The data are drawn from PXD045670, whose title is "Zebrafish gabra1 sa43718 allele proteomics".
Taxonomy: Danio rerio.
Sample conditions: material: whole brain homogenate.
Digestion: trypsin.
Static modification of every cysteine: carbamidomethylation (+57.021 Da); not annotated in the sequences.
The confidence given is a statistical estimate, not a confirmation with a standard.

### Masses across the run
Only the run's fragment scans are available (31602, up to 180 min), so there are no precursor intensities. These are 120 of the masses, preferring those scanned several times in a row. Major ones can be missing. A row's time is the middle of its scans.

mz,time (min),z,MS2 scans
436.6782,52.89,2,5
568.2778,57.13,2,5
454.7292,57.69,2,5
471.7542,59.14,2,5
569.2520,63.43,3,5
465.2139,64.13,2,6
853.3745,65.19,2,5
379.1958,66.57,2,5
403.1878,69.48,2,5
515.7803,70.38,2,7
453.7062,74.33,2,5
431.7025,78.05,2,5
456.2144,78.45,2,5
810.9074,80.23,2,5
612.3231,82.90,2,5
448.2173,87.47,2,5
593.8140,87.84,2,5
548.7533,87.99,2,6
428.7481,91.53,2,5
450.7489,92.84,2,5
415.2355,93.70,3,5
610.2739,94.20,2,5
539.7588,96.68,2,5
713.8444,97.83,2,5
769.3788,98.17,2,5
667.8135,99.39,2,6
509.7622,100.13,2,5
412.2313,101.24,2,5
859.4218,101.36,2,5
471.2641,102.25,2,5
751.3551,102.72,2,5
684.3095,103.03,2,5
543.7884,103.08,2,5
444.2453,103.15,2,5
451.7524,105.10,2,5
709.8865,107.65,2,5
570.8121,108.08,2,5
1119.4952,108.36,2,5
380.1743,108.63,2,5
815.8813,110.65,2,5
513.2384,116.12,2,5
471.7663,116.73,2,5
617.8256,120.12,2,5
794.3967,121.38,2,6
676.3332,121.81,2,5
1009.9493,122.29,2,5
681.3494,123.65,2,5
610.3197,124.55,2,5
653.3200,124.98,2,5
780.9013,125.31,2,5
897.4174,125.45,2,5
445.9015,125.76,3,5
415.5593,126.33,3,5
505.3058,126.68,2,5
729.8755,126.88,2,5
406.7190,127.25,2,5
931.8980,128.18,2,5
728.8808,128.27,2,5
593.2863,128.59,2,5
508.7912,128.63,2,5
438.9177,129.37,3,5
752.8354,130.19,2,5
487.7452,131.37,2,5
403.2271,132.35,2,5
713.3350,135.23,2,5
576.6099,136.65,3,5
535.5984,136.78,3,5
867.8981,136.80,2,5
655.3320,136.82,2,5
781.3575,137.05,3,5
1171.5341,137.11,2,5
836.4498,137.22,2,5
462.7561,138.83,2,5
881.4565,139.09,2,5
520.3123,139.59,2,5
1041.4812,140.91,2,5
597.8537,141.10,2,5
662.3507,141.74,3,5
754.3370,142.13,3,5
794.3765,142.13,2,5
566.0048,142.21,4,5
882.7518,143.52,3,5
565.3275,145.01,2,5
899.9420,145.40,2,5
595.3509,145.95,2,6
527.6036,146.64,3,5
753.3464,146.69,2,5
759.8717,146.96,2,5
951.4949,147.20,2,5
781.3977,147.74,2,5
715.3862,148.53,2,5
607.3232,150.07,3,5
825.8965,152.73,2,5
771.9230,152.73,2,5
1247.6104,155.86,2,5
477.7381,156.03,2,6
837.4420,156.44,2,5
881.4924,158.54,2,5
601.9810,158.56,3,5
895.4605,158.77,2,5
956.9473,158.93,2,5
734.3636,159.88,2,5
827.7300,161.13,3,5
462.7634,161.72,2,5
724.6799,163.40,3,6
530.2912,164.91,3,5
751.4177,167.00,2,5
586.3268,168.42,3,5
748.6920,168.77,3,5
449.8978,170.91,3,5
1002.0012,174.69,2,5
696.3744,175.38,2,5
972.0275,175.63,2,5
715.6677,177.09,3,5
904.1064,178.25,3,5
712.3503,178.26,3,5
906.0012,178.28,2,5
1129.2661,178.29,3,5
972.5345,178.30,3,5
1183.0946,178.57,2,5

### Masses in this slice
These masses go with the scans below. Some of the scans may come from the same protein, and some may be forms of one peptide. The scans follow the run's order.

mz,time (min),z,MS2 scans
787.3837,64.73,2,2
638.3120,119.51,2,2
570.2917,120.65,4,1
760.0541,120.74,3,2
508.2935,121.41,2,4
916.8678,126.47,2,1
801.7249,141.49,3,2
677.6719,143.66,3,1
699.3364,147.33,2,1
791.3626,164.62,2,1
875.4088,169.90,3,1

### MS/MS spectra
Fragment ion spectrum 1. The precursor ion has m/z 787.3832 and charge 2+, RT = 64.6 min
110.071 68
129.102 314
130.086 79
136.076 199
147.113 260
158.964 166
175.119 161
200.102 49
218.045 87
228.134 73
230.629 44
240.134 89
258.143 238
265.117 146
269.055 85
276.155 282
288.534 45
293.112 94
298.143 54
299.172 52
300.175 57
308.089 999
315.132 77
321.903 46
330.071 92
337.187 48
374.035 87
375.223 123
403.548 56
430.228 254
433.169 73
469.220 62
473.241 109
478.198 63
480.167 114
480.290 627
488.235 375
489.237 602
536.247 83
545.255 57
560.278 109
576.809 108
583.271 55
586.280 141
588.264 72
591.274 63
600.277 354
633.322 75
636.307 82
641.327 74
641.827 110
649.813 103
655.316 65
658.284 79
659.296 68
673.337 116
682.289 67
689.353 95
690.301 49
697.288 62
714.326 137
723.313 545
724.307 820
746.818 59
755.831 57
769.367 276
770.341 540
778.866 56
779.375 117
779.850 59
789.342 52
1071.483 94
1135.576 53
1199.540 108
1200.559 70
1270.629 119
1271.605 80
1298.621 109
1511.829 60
Proposed peptide: YEEHVREQQVEK
Conf.: very high
Assignments: 110.071 -> imm H | 129.102 -> y1-H2O | 130.086 -> y1-NH3 | 136.076 -> imm Y | 147.113 -> y1 | 258.143 -> y2-H2O | 265.117 -> a2 | 276.155 -> y2 | 293.112 -> b2 | 375.223 -> y3 | 536.247 -> b8++ | 576.809 -> y9++ | 591.274 -> b9-H2O++ | 600.277 -> b9++ | 641.327 -> y10++ | 641.827 -> y10++ isotope | 649.813 -> b10++ | 658.284 -> b5 | 714.326 -> b11++ | 778.866 -> parent-NH3++ | 1071.483 -> b8 | 1135.576 -> y9-NH3 | 1199.540 -> b9 | 1298.621 -> b10

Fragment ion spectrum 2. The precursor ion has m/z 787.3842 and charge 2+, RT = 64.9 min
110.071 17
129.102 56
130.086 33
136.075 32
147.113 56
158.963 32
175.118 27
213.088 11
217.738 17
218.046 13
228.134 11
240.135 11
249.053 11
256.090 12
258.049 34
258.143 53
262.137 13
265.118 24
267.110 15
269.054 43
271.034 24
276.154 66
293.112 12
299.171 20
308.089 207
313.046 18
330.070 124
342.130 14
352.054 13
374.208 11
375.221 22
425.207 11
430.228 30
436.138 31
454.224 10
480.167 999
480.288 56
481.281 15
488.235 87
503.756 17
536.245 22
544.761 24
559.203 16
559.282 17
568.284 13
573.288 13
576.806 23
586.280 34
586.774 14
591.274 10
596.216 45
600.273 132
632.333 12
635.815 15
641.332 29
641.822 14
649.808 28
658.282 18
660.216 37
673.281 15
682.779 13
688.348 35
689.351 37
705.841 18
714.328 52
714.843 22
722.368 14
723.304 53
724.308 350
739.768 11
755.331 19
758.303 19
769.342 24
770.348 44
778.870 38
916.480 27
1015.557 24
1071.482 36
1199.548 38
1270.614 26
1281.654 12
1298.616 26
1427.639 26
The same precursor as scan 1 and at about the same time. The peaks in common include scan 1's b10, b10++, b11++, y1, y2, y3, y9++ and y10++.
Proposed peptide: YEEHVREQQVEK
Conf.: very high
Assignments: 110.071 -> imm H | 129.102 -> y1-H2O | 130.086 -> y1-NH3 | 136.075 -> imm Y | 147.113 -> y1 | 258.143 -> y2-H2O | 265.118 -> a2 | 276.154 -> y2 | 293.112 -> b2 | 375.221 -> y3 | 536.245 -> b8++ | 576.806 -> y9++ | 591.274 -> b9-H2O++ | 600.273 -> b9++ | 641.332 -> y10++ | 649.808 -> b10++ | 658.282 -> b5 | 714.328 -> b11++ | 778.870 -> parent-NH3++ | 916.480 -> y7 | 1015.557 -> y8 | 1071.482 -> b8 | 1199.548 -> b9 | 1270.614 -> a10 | 1281.654 -> y10 | 1298.616 -> b10 | 1427.639 -> b11

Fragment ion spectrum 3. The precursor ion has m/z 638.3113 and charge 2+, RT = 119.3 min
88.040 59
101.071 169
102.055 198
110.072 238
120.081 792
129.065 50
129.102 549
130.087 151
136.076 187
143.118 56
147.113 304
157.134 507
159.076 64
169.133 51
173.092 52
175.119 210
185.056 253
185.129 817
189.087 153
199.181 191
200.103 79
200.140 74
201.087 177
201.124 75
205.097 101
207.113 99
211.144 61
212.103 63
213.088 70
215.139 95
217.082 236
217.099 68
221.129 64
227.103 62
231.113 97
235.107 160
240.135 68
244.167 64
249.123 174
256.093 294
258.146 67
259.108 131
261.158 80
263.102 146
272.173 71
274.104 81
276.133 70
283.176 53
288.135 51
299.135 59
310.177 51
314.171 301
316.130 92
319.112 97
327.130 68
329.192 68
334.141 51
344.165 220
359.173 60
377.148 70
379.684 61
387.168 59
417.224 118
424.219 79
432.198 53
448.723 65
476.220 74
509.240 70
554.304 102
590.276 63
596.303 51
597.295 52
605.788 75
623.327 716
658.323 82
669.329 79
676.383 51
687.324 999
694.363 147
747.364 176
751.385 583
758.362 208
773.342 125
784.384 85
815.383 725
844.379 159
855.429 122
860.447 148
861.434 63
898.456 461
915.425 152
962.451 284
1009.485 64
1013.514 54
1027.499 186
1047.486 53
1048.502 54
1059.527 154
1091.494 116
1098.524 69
Proposed peptide: LAEFGAPNM(+15.99)GPR
Conf.: very high
Assignments: 102.055 -> imm E | 120.081 -> imm F | 157.134 -> a2 | 175.119 -> y1 | 185.129 -> b2 | 272.173 -> y2 | 276.133 -> internal FGA | 314.171 -> b3 | 316.130 -> internal EFG-H2O | 329.192 -> y3 | 334.141 -> internal EFG | 344.165 -> y6++ | 379.684 -> y7++ | 590.276 -> y5 | 623.327 -> y6-CH4SO | 687.324 -> y6 | 694.363 -> y7-CH4SO | 751.385 -> y8-CH4SO | 758.362 -> y7 | 815.383 -> y8 | 898.456 -> y9-CH4SO | 962.451 -> y9 | 1027.499 -> y10-CH4SO | 1091.494 -> y10

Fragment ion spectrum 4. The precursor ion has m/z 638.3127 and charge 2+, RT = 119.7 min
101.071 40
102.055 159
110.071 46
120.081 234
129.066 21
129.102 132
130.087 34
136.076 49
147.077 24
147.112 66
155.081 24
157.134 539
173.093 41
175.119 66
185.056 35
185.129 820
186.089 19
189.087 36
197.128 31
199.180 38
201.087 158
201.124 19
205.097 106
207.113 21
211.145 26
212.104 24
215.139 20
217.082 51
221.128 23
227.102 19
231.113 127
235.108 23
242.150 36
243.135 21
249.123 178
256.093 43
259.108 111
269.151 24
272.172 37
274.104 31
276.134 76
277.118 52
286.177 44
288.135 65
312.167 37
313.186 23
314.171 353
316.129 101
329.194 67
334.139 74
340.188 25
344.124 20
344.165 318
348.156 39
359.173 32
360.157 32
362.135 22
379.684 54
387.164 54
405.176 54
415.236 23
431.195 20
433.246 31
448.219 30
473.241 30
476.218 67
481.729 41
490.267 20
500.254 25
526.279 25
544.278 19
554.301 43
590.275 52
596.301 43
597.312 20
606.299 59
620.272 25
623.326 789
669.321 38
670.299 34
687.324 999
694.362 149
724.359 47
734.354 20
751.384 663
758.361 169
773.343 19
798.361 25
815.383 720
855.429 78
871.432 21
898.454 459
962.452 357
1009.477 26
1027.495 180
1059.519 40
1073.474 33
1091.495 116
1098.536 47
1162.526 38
The same precursor as scan 3 and at about the same time. Recurring here: that scan's y5, y6, y6++, y7, y7++, y8, y9 and y10.
Proposed peptide: LAEFGAPNM(+15.99)GPR
Conf.: very high
Assignments: 101.071 -> internal GA-CO | 102.055 -> imm E | 120.081 -> imm F | 129.066 -> internal GA | 155.081 -> internal GP | 157.134 -> a2 | 173.093 -> internal AE-CO | 175.119 -> y1 | 185.129 -> b2 | 201.087 -> internal AE | 205.097 -> internal FG | 212.104 -> internal PN | 249.123 -> internal EF-CO | 259.108 -> internal EF-H2O | 272.172 -> y2 | 276.134 -> internal FGA | 277.118 -> internal EF | 286.177 -> a3 | 312.167 -> y3-NH3 | 314.171 -> b3 | 316.129 -> internal EFG-H2O | 329.194 -> y3 | 334.139 -> internal EFG | 344.165 -> y6++ | 348.156 -> internal AEF | 379.684 -> y7++ | 405.176 -> internal AEFG | 481.729 -> y9++ | 500.254 -> b5-H2O | 590.275 -> y5 | 623.326 -> y6-CH4SO | 670.299 -> y6-NH3 | 687.324 -> y6 | 694.362 -> y7-CH4SO | 751.384 -> y8-CH4SO | 758.361 -> y7 | 798.361 -> y8-NH3 | 815.383 -> y8 | 898.454 -> y9-CH4SO | 962.452 -> y9 | 1027.495 -> y10-CH4SO | 1073.474 -> y10-H2O | 1091.495 -> y10 | 1098.536 -> y11-CH4SO | 1162.526 -> y11

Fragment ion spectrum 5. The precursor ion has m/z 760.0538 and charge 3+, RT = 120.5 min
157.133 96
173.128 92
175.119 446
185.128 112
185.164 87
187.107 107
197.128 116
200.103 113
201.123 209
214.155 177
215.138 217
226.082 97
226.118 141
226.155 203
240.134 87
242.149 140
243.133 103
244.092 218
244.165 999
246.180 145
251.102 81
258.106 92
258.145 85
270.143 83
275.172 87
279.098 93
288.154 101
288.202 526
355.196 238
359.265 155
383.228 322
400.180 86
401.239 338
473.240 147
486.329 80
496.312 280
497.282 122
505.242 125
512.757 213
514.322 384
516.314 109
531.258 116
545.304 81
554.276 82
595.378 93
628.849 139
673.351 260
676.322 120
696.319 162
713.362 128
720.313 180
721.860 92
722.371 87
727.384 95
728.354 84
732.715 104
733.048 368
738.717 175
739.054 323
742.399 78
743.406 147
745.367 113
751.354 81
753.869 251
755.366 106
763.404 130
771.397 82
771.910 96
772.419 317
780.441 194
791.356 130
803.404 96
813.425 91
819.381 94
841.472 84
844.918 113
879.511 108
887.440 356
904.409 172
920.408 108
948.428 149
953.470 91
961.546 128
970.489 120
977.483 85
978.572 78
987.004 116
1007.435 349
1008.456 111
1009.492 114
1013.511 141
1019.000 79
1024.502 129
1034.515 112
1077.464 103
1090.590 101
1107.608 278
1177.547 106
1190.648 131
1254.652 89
Proposed peptide: QLVARPDVVEM(+15.99)HDVTAQEPK
Conf.: very high
Assignments: 187.107 -> y3++ | 214.155 -> a2 | 226.155 -> y2-H2O | 242.149 -> b2 | 244.165 -> y2 | 355.196 -> y3-H2O | 512.757 -> y9++ | 545.304 -> b10-H2O++ | 673.351 -> y6 | 738.717 -> parent-CH4SO+++ | 739.054 -> parent-CH4SO+++ isotope | 745.367 -> b13-NH3++ | 753.869 -> b13++ | 763.404 -> b7-NH3 | 772.419 -> y7 | 780.441 -> b7 | 803.404 -> b14++ | 844.918 -> b15-H2O++ | 879.511 -> b8 | 887.440 -> y8 | 953.470 -> b17++ | 961.546 -> b9-NH3 | 978.572 -> b9 | 987.004 -> y18-CH4SO++ | 1009.492 -> b18-NH3++ | 1019.000 -> y18++ | 1024.502 -> y9 | 1090.590 -> b10-NH3 | 1107.608 -> b10 | 1190.648 -> b11-CH4SO | 1254.652 -> b11

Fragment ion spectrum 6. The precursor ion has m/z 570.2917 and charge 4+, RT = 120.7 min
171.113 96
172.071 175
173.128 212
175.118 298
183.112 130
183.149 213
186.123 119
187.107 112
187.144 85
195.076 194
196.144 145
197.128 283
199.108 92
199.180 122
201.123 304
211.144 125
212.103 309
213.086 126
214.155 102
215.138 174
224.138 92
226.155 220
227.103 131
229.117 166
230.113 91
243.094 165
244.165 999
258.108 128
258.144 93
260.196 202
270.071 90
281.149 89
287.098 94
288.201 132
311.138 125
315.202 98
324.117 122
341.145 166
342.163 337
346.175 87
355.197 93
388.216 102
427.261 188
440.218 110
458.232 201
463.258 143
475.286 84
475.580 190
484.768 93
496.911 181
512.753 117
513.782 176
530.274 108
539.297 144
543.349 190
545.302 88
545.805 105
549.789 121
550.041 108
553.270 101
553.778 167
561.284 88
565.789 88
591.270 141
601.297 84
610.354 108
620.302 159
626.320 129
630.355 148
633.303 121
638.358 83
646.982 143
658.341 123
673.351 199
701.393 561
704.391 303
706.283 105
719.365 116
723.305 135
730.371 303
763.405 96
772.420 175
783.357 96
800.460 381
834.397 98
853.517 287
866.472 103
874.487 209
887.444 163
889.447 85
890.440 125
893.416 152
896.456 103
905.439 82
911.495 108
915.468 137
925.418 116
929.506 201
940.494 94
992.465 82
Same neutral mass as scan 5, in a different charge state and at about the same time. Recurring here: that scan's y2, y3++, y6, y7, y8 and y9++.
Proposed peptide: QLVARPDVVEM(+15.99)HDVTAQEPK
Conf.: high
Assignments: 187.107 -> y3++ | 214.155 -> a2 | 224.138 -> b2-H2O | 226.155 -> y2-H2O | 244.165 -> y2 | 355.197 -> y3-H2O | 512.753 -> y9++ | 545.302 -> b10-H2O++ | 545.805 -> b10-H2O++ isotope | 565.789 -> parent-H2O++++ | 673.351 -> y6 | 763.405 -> b7-NH3 | 772.420 -> y7 | 887.444 -> y8 | 889.447 -> b16++
Looks chimeric with: NPEVAENVLR, charge 2, m/z 570.81; its peaks: 175.118 -> y1 | 212.103 -> b2 | 288.201 -> y2 | 341.145 -> b3 | 630.355 -> y5 | 701.393 -> y6 | 800.460 -> y7 | 929.506 -> y8

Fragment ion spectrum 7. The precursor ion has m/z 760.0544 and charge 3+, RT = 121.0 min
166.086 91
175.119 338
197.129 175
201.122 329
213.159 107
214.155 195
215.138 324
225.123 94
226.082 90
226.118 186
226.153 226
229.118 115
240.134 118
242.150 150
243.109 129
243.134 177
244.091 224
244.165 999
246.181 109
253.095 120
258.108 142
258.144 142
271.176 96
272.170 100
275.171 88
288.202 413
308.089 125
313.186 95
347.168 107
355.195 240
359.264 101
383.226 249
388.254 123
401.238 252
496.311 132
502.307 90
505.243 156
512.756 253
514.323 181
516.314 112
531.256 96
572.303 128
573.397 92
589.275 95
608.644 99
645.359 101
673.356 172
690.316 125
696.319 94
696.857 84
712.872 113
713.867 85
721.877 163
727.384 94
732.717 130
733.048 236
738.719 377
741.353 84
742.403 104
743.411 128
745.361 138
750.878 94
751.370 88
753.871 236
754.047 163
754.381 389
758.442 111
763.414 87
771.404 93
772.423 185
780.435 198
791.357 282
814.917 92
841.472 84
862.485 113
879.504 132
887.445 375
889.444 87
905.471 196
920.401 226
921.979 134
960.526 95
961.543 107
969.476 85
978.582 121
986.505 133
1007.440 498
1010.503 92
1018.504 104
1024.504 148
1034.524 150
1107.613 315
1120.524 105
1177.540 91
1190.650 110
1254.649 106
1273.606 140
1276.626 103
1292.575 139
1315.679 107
The same precursor as scan 5. The peaks in common include scan 5's b11, b13++, y2, y6, y7, y8, y9 and y9++.
Proposed peptide: QLVARPDVVEM(+15.99)HDVTAQEPK
Conf.: very high
Assignments: 214.155 -> a2 | 225.123 -> b2-NH3 | 226.153 -> y2-H2O | 242.150 -> b2 | 244.165 -> y2 | 355.195 -> y3-H2O | 512.756 -> y9++ | 572.303 -> y5 | 673.356 -> y6 | 738.719 -> parent-CH4SO+++ | 741.353 -> y13-NH3++ | 745.361 -> b13-NH3++ | 753.871 -> b13++ | 754.047 -> parent-H2O+++ | 754.381 -> parent-NH3+++ | 763.414 -> b7-NH3 | 772.423 -> y7 | 780.435 -> b7 | 862.485 -> b8-NH3 | 879.504 -> b8 | 887.445 -> y8 | 889.444 -> b16++ | 961.543 -> b9-NH3 | 969.476 -> y17++ | 1024.504 -> y9 | 1107.613 -> b10 | 1190.650 -> b11-CH4SO | 1254.649 -> b11

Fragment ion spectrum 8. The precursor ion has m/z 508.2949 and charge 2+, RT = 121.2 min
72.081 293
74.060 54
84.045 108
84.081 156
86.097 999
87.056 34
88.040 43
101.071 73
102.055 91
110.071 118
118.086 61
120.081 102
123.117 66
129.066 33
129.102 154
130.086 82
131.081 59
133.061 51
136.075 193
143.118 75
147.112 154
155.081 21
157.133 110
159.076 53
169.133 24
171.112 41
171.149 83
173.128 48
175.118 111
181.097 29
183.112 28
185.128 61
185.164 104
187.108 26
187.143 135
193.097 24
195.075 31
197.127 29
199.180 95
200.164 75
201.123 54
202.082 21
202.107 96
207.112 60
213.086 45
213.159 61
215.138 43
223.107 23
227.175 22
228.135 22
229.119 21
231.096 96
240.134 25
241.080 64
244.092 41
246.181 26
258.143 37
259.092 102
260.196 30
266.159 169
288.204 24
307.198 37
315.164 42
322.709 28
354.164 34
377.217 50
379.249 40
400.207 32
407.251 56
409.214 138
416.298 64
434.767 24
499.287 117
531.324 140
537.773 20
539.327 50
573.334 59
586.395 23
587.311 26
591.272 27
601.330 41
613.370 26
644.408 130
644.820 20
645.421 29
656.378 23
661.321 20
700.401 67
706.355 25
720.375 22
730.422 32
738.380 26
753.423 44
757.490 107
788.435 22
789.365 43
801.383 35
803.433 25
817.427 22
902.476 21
Proposed peptide: EELIDRLK
Conf.: very high
Assignments: 84.045 -> imm E-H2O | 84.081 -> imm K-NH3 | 86.097 -> imm L/I | 88.040 -> imm D | 102.055 -> a1 | 129.102 -> y1-H2O | 130.086 -> y1-NH3 | 147.112 -> y1 | 231.096 -> a2 | 241.080 -> b2-H2O | 259.092 -> b2 | 260.196 -> y2 | 322.709 -> y5++ | 354.164 -> b3-H2O | 379.249 -> y6++ | 416.298 -> y3 | 434.767 -> y7-H2O++ | 499.287 -> parent-H2O++ | 531.324 -> y4 | 644.408 -> y5 | 738.380 -> b6-H2O | 757.490 -> y6

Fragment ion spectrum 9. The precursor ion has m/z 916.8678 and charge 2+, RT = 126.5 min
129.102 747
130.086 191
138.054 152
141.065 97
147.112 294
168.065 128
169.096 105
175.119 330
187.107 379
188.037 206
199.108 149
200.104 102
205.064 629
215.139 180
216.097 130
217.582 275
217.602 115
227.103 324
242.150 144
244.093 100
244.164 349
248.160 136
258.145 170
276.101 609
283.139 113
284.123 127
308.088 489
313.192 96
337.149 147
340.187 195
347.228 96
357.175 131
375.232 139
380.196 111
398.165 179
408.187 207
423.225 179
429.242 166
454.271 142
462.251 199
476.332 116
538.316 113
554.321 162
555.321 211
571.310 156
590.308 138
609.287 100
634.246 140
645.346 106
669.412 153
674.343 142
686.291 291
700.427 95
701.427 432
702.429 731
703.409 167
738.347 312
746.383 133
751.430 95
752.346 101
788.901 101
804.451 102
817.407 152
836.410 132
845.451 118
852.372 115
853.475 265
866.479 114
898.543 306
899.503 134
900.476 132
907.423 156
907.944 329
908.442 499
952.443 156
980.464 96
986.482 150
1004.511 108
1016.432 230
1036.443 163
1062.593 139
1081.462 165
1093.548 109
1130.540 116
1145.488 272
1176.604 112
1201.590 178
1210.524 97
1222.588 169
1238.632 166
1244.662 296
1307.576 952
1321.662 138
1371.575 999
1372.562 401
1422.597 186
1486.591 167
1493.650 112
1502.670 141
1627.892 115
Proposed peptide: GM(+15.99)AADPEEYDM(+15.99)SELSR
Conf.: very high
Assignments: 141.065 -> b2-CH4SO | 175.119 -> y1 | 205.064 -> b2 | 276.101 -> b3 | 283.139 -> b4-CH4SO | 375.232 -> y3 | 398.165 -> b5-CH4SO | 674.343 -> y6-CH4SO | 686.291 -> y11++ | 738.347 -> y6 | 1016.432 -> y8 | 1145.488 -> y9 | 1210.524 -> y10-CH4SO | 1307.576 -> y11-CH4SO | 1371.575 -> y11 | 1422.597 -> y12-CH4SO | 1486.591 -> y12
Looks chimeric with: QAGPASVELKNEADFEK, charge 2, m/z 916.96; its peaks: 147.112 -> y1 | 200.104 -> b2 | 423.225 -> y3 | 609.287 -> y5 | 852.372 -> y7 | 980.464 -> y8 | 1093.548 -> y9 | 1222.588 -> y10 | 1321.662 -> y11

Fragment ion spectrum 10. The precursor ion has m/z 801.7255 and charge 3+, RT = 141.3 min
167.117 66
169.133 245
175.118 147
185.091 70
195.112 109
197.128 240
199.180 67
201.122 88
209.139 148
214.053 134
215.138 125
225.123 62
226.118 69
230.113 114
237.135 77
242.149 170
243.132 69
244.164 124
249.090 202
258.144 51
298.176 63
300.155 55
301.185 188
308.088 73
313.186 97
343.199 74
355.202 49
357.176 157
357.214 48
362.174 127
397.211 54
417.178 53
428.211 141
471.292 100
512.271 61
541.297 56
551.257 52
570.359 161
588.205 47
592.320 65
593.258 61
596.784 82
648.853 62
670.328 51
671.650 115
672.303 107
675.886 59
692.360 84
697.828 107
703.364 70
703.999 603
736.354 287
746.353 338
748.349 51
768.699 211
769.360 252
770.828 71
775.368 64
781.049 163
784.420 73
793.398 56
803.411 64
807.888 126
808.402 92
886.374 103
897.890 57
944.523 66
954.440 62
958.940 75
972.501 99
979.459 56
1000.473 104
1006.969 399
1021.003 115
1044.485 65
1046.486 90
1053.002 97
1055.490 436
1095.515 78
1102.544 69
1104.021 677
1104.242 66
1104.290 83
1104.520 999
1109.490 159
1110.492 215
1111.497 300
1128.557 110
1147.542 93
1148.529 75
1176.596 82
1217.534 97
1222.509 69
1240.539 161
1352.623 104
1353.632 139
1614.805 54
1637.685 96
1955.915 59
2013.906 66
Proposed peptide: VPPPPGEDGRESWQGEDVGIGPK
Conf.: high
Assignments: 169.133 -> a2 | 197.128 -> b2 | 244.164 -> y2 | 301.185 -> y3 | 343.199 -> y7++ | 471.292 -> y5 | 570.359 -> y6 | 593.258 -> internal PPPGED | 703.999 -> y20+++ | 768.699 -> y22+++ | 807.888 -> y15++ | 1006.969 -> y19++ | 1046.486 -> y20-H2O++ | 1055.490 -> y20++ | 1095.515 -> y21-NH3++ | 1104.021 -> y21++ | 1104.520 -> y21++ isotope | 1614.805 -> y15

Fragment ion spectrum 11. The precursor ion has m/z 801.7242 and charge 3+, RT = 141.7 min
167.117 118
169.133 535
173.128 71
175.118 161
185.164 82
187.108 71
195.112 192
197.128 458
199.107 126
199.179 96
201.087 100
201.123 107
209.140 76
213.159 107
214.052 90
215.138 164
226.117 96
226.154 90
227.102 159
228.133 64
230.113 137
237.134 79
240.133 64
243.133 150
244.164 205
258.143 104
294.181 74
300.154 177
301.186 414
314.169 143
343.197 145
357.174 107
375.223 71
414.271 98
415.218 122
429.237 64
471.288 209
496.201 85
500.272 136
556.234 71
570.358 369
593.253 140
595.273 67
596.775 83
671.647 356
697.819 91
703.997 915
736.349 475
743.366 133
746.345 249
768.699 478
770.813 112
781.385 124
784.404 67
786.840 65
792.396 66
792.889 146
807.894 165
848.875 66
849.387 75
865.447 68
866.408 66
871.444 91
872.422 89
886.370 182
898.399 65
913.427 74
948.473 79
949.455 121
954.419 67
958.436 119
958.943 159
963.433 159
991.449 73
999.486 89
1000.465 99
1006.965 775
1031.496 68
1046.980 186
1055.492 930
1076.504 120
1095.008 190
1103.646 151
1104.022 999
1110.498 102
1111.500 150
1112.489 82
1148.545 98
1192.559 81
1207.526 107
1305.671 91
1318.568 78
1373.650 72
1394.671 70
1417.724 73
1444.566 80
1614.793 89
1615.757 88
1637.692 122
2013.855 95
Same precursor as scan 10 and at about the same time. The peaks in common include scan 10's y7++, y15, y15++, y19++, y20++, y20+++, y21++ and y22+++.
Proposed peptide: VPPPPGEDGRESWQGEDVGIGPK
Conf.: very high
Assignments: 169.133 -> a2 | 197.128 -> b2 | 226.154 -> y2-H2O | 228.133 -> internal GIG | 244.164 -> y2 | 294.181 -> b3 | 301.186 -> y3 | 343.197 -> y7++ | 414.271 -> y4 | 471.288 -> y5 | 496.201 -> internal PPGED | 570.358 -> y6 | 593.253 -> internal PPPGED | 703.997 -> y20+++ | 736.349 -> y21+++ | 768.699 -> y22+++ | 807.894 -> y15++ | 871.444 -> y9 | 958.436 -> y18++ | 958.943 -> y18++ isotope | 1006.965 -> y19++ | 1046.980 -> y20-NH3++ | 1055.492 -> y20++ | 1095.008 -> y21-H2O++ | 1104.022 -> y21++ | 1614.793 -> y15

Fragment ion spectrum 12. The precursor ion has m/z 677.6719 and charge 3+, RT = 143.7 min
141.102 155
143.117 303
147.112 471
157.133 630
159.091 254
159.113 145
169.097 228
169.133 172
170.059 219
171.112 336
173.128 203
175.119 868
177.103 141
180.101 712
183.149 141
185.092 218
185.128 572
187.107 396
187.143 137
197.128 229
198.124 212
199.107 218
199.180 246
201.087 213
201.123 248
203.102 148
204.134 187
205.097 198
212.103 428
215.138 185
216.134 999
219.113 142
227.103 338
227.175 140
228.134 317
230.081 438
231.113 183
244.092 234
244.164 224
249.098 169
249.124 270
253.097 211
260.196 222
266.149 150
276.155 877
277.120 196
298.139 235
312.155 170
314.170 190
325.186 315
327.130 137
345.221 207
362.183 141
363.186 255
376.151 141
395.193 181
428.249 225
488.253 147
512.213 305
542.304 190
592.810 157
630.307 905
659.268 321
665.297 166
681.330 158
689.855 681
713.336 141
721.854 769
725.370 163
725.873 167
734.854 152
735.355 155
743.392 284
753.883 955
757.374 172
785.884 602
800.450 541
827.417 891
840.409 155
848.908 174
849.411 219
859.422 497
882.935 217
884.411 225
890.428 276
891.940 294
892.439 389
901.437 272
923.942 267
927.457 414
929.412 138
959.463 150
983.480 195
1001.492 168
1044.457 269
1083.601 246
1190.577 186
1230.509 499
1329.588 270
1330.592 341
Compared with scan 4, this peptide measures about 755.38 Da heavier. Recurring here: that scan's b2, b3 and y1. Shifted by that mass, divided by the ion's charge: that scan's y6++ to 721.854 (y12++ here), y7++ to 757.374 (y13++ here), y9++ to 859.422 (y15++ here).
Proposed peptide: LAEFGAPNM(+15.99)GPREELIDR
Conf.: high
Assignments: 157.133 -> a2 | 175.119 -> y1 | 185.128 -> b2 | 314.170 -> b3 | 689.855 -> y12-CH4SO++ | 713.336 -> y12-NH3++ | 721.854 -> y12++ | 725.370 -> y13-CH4SO++ | 725.873 -> y13-CH4SO++ isotope | 753.883 -> y14-CH4SO++ | 757.374 -> y13++ | 785.884 -> y14++ | 827.417 -> y15-CH4SO++ | 859.422 -> y15++ | 891.940 -> y16-CH4SO++ | 892.439 -> y16-CH4SO++ isotope | 923.942 -> y16++ | 927.457 -> y17-CH4SO++ | 929.412 -> b9-H2O | 959.463 -> y17++

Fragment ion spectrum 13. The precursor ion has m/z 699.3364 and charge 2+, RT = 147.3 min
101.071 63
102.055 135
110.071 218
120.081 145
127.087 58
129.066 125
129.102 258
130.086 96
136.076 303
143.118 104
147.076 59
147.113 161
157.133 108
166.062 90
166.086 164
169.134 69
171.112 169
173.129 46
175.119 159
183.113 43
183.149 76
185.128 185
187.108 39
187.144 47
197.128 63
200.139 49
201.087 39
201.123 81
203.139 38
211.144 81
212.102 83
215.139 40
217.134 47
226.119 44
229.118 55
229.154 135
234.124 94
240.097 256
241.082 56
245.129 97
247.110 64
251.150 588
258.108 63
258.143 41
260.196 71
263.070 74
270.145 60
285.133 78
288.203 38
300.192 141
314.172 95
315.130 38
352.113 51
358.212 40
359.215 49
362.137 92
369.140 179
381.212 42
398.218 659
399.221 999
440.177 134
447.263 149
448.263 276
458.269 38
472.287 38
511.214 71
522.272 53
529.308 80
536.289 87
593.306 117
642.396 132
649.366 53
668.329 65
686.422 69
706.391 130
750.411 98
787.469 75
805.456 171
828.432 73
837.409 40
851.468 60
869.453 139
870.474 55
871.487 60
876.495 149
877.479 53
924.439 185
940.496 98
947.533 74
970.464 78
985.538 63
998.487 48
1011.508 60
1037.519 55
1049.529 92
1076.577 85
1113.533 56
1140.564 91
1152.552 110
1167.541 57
Proposed peptide: EQEAAYLASM(+15.99)LR
Conf.: high
Assignments: 101.071 -> imm Q | 102.055 -> a1 | 136.076 -> imm Y | 175.119 -> y1 | 240.097 -> b2-H2O | 241.082 -> b2-NH3 | 258.108 -> b2 | 288.203 -> y2 | 369.140 -> b3-H2O | 440.177 -> b4-H2O | 458.269 -> y4-CH4SO | 511.214 -> b5-H2O | 522.272 -> y4 | 529.308 -> y5-CH4SO | 593.306 -> y5 | 642.396 -> y6-CH4SO | 706.391 -> y6 | 805.456 -> y7-CH4SO | 869.453 -> y7 | 876.495 -> y8-CH4SO | 940.496 -> y8 | 947.533 -> y9-CH4SO | 1076.577 -> y10-CH4SO | 1140.564 -> y10
Looks chimeric with: VALDM(+15.99)TTLTIM(+15.99)R, charge 2, m/z 698.86; its peaks: 171.112 -> b2 | 399.221 -> b4 | 536.289 -> y4 | 649.366 -> y5 | 851.468 -> y7 | 1113.533 -> y9

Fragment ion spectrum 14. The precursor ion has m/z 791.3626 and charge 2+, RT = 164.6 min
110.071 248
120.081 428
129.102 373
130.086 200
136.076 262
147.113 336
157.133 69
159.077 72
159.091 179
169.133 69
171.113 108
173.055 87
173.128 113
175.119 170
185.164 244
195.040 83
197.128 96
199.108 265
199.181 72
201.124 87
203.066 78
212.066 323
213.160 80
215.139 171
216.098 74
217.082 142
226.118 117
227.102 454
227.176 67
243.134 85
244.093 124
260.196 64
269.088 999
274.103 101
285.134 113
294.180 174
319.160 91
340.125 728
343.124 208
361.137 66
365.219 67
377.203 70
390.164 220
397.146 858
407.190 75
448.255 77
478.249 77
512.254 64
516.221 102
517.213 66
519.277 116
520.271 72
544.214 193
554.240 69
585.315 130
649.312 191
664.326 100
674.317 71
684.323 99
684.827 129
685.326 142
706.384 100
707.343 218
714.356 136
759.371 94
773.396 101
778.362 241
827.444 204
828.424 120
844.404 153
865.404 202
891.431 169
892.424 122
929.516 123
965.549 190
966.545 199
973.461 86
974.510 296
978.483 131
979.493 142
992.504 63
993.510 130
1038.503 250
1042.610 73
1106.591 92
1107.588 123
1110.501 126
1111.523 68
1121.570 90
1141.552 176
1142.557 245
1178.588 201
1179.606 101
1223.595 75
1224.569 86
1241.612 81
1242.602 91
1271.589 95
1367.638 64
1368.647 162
Proposed peptide: EHGGYFNCLGKDGK
Conf.: high
Assignments: 110.071 -> imm H | 120.081 -> imm F | 129.102 -> y1-H2O | 130.086 -> y1-NH3 | 136.076 -> imm Y | 147.113 -> y1 | 319.160 -> y3 | 516.221 -> a5 | 544.214 -> b5 | 891.431 -> y8 | 1038.503 -> y9
Looks chimeric with: VLPEYLSNWTTEK, charge 2, m/z 790.41; its peaks: 213.160 -> b2 | 377.203 -> y3 | 478.249 -> y4 | 664.326 -> y5 | 865.404 -> y7 | 978.483 -> y8 | 1141.552 -> y9 | 1367.638 -> y11

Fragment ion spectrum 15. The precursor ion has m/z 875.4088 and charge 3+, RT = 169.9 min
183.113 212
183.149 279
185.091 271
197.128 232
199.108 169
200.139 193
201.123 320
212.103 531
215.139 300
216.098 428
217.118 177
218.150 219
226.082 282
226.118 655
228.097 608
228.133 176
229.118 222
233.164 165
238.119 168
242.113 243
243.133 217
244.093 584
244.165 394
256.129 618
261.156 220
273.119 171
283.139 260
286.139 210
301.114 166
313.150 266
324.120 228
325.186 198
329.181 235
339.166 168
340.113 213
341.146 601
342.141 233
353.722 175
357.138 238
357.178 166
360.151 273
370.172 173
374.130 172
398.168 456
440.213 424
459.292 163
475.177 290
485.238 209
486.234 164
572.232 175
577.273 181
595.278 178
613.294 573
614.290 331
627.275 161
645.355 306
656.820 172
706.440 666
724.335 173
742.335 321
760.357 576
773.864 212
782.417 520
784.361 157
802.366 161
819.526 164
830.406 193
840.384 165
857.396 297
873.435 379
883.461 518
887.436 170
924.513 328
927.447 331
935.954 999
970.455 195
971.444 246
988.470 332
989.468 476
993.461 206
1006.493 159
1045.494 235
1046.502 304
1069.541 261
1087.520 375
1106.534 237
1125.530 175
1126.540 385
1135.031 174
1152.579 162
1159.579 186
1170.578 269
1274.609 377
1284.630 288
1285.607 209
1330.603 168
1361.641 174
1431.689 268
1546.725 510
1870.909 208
Proposed peptide: (+42.01)-ANEGPQDPNIDFNTWTHGELQAK
Conf.: very high
Assignments: 200.139 -> y2-H2O | 201.123 -> y2-NH3 | 218.150 -> y2 | 228.097 -> b2 | 283.139 -> internal GPQ | 301.114 -> internal NEG | 325.186 -> internal PNI | 329.181 -> y3-NH3 | 340.113 -> b3-NH3 | 341.146 -> internal PQD | 357.138 -> b3 | 398.168 -> internal NEGP | 440.213 -> internal DPNI | 459.292 -> y4 | 645.355 -> y6 | 773.864 -> y13++ | 782.417 -> y7 | 830.406 -> y14++ | 883.461 -> y8 | 887.436 -> y15++ | 927.447 -> y16-NH3++ | 935.954 -> y16++ | 993.461 -> y17++ | 1069.541 -> y9 | 1125.530 -> y20-H2O++ | 1152.579 -> y10-H2O | 1170.578 -> y10 | 1284.630 -> y11 | 1431.689 -> y12 | 1546.725 -> y13 | 1870.909 -> y16

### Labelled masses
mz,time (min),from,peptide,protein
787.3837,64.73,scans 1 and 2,YEEHVREQQVEK,sf3b2
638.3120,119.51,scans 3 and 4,LAEFGAPNM(+15.99)GPR,sf3b2
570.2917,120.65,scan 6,QLVARPDVVEM(+15.99)HDVTAQEPK,sf3b2
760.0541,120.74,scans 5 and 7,QLVARPDVVEM(+15.99)HDVTAQEPK,sf3b2
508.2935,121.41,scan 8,EELIDRLK,sf3b2
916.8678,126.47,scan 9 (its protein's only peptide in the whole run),GM(+15.99)AADPEEYDM(+15.99)SELSR,pora (rests on one peptide)
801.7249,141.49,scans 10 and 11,VPPPPGEDGRESWQGEDVGIGPK,sf3b2
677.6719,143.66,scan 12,LAEFGAPNM(+15.99)GPREELIDR,sf3b2
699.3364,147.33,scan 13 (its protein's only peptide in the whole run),EQEAAYLASM(+15.99)LR,pcsk1nl (rests on one peptide)
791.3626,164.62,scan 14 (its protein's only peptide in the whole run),EHGGYFNCLGKDGK,renbp (rests on one peptide)
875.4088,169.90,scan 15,(+42.01)-ANEGPQDPNIDFNTWTHGELQAK,sf3b2

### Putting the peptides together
- Scans 1, 2, 3, 4, 5, 6, 7, 8, 10, 11, 12 and 15: 7 peptides of Splicing factor 3B subunit 2 (sf3b2, A7YT51). These scans cover residues 2-44, 184-206, 392-411 and 776-787 of its 825 residues.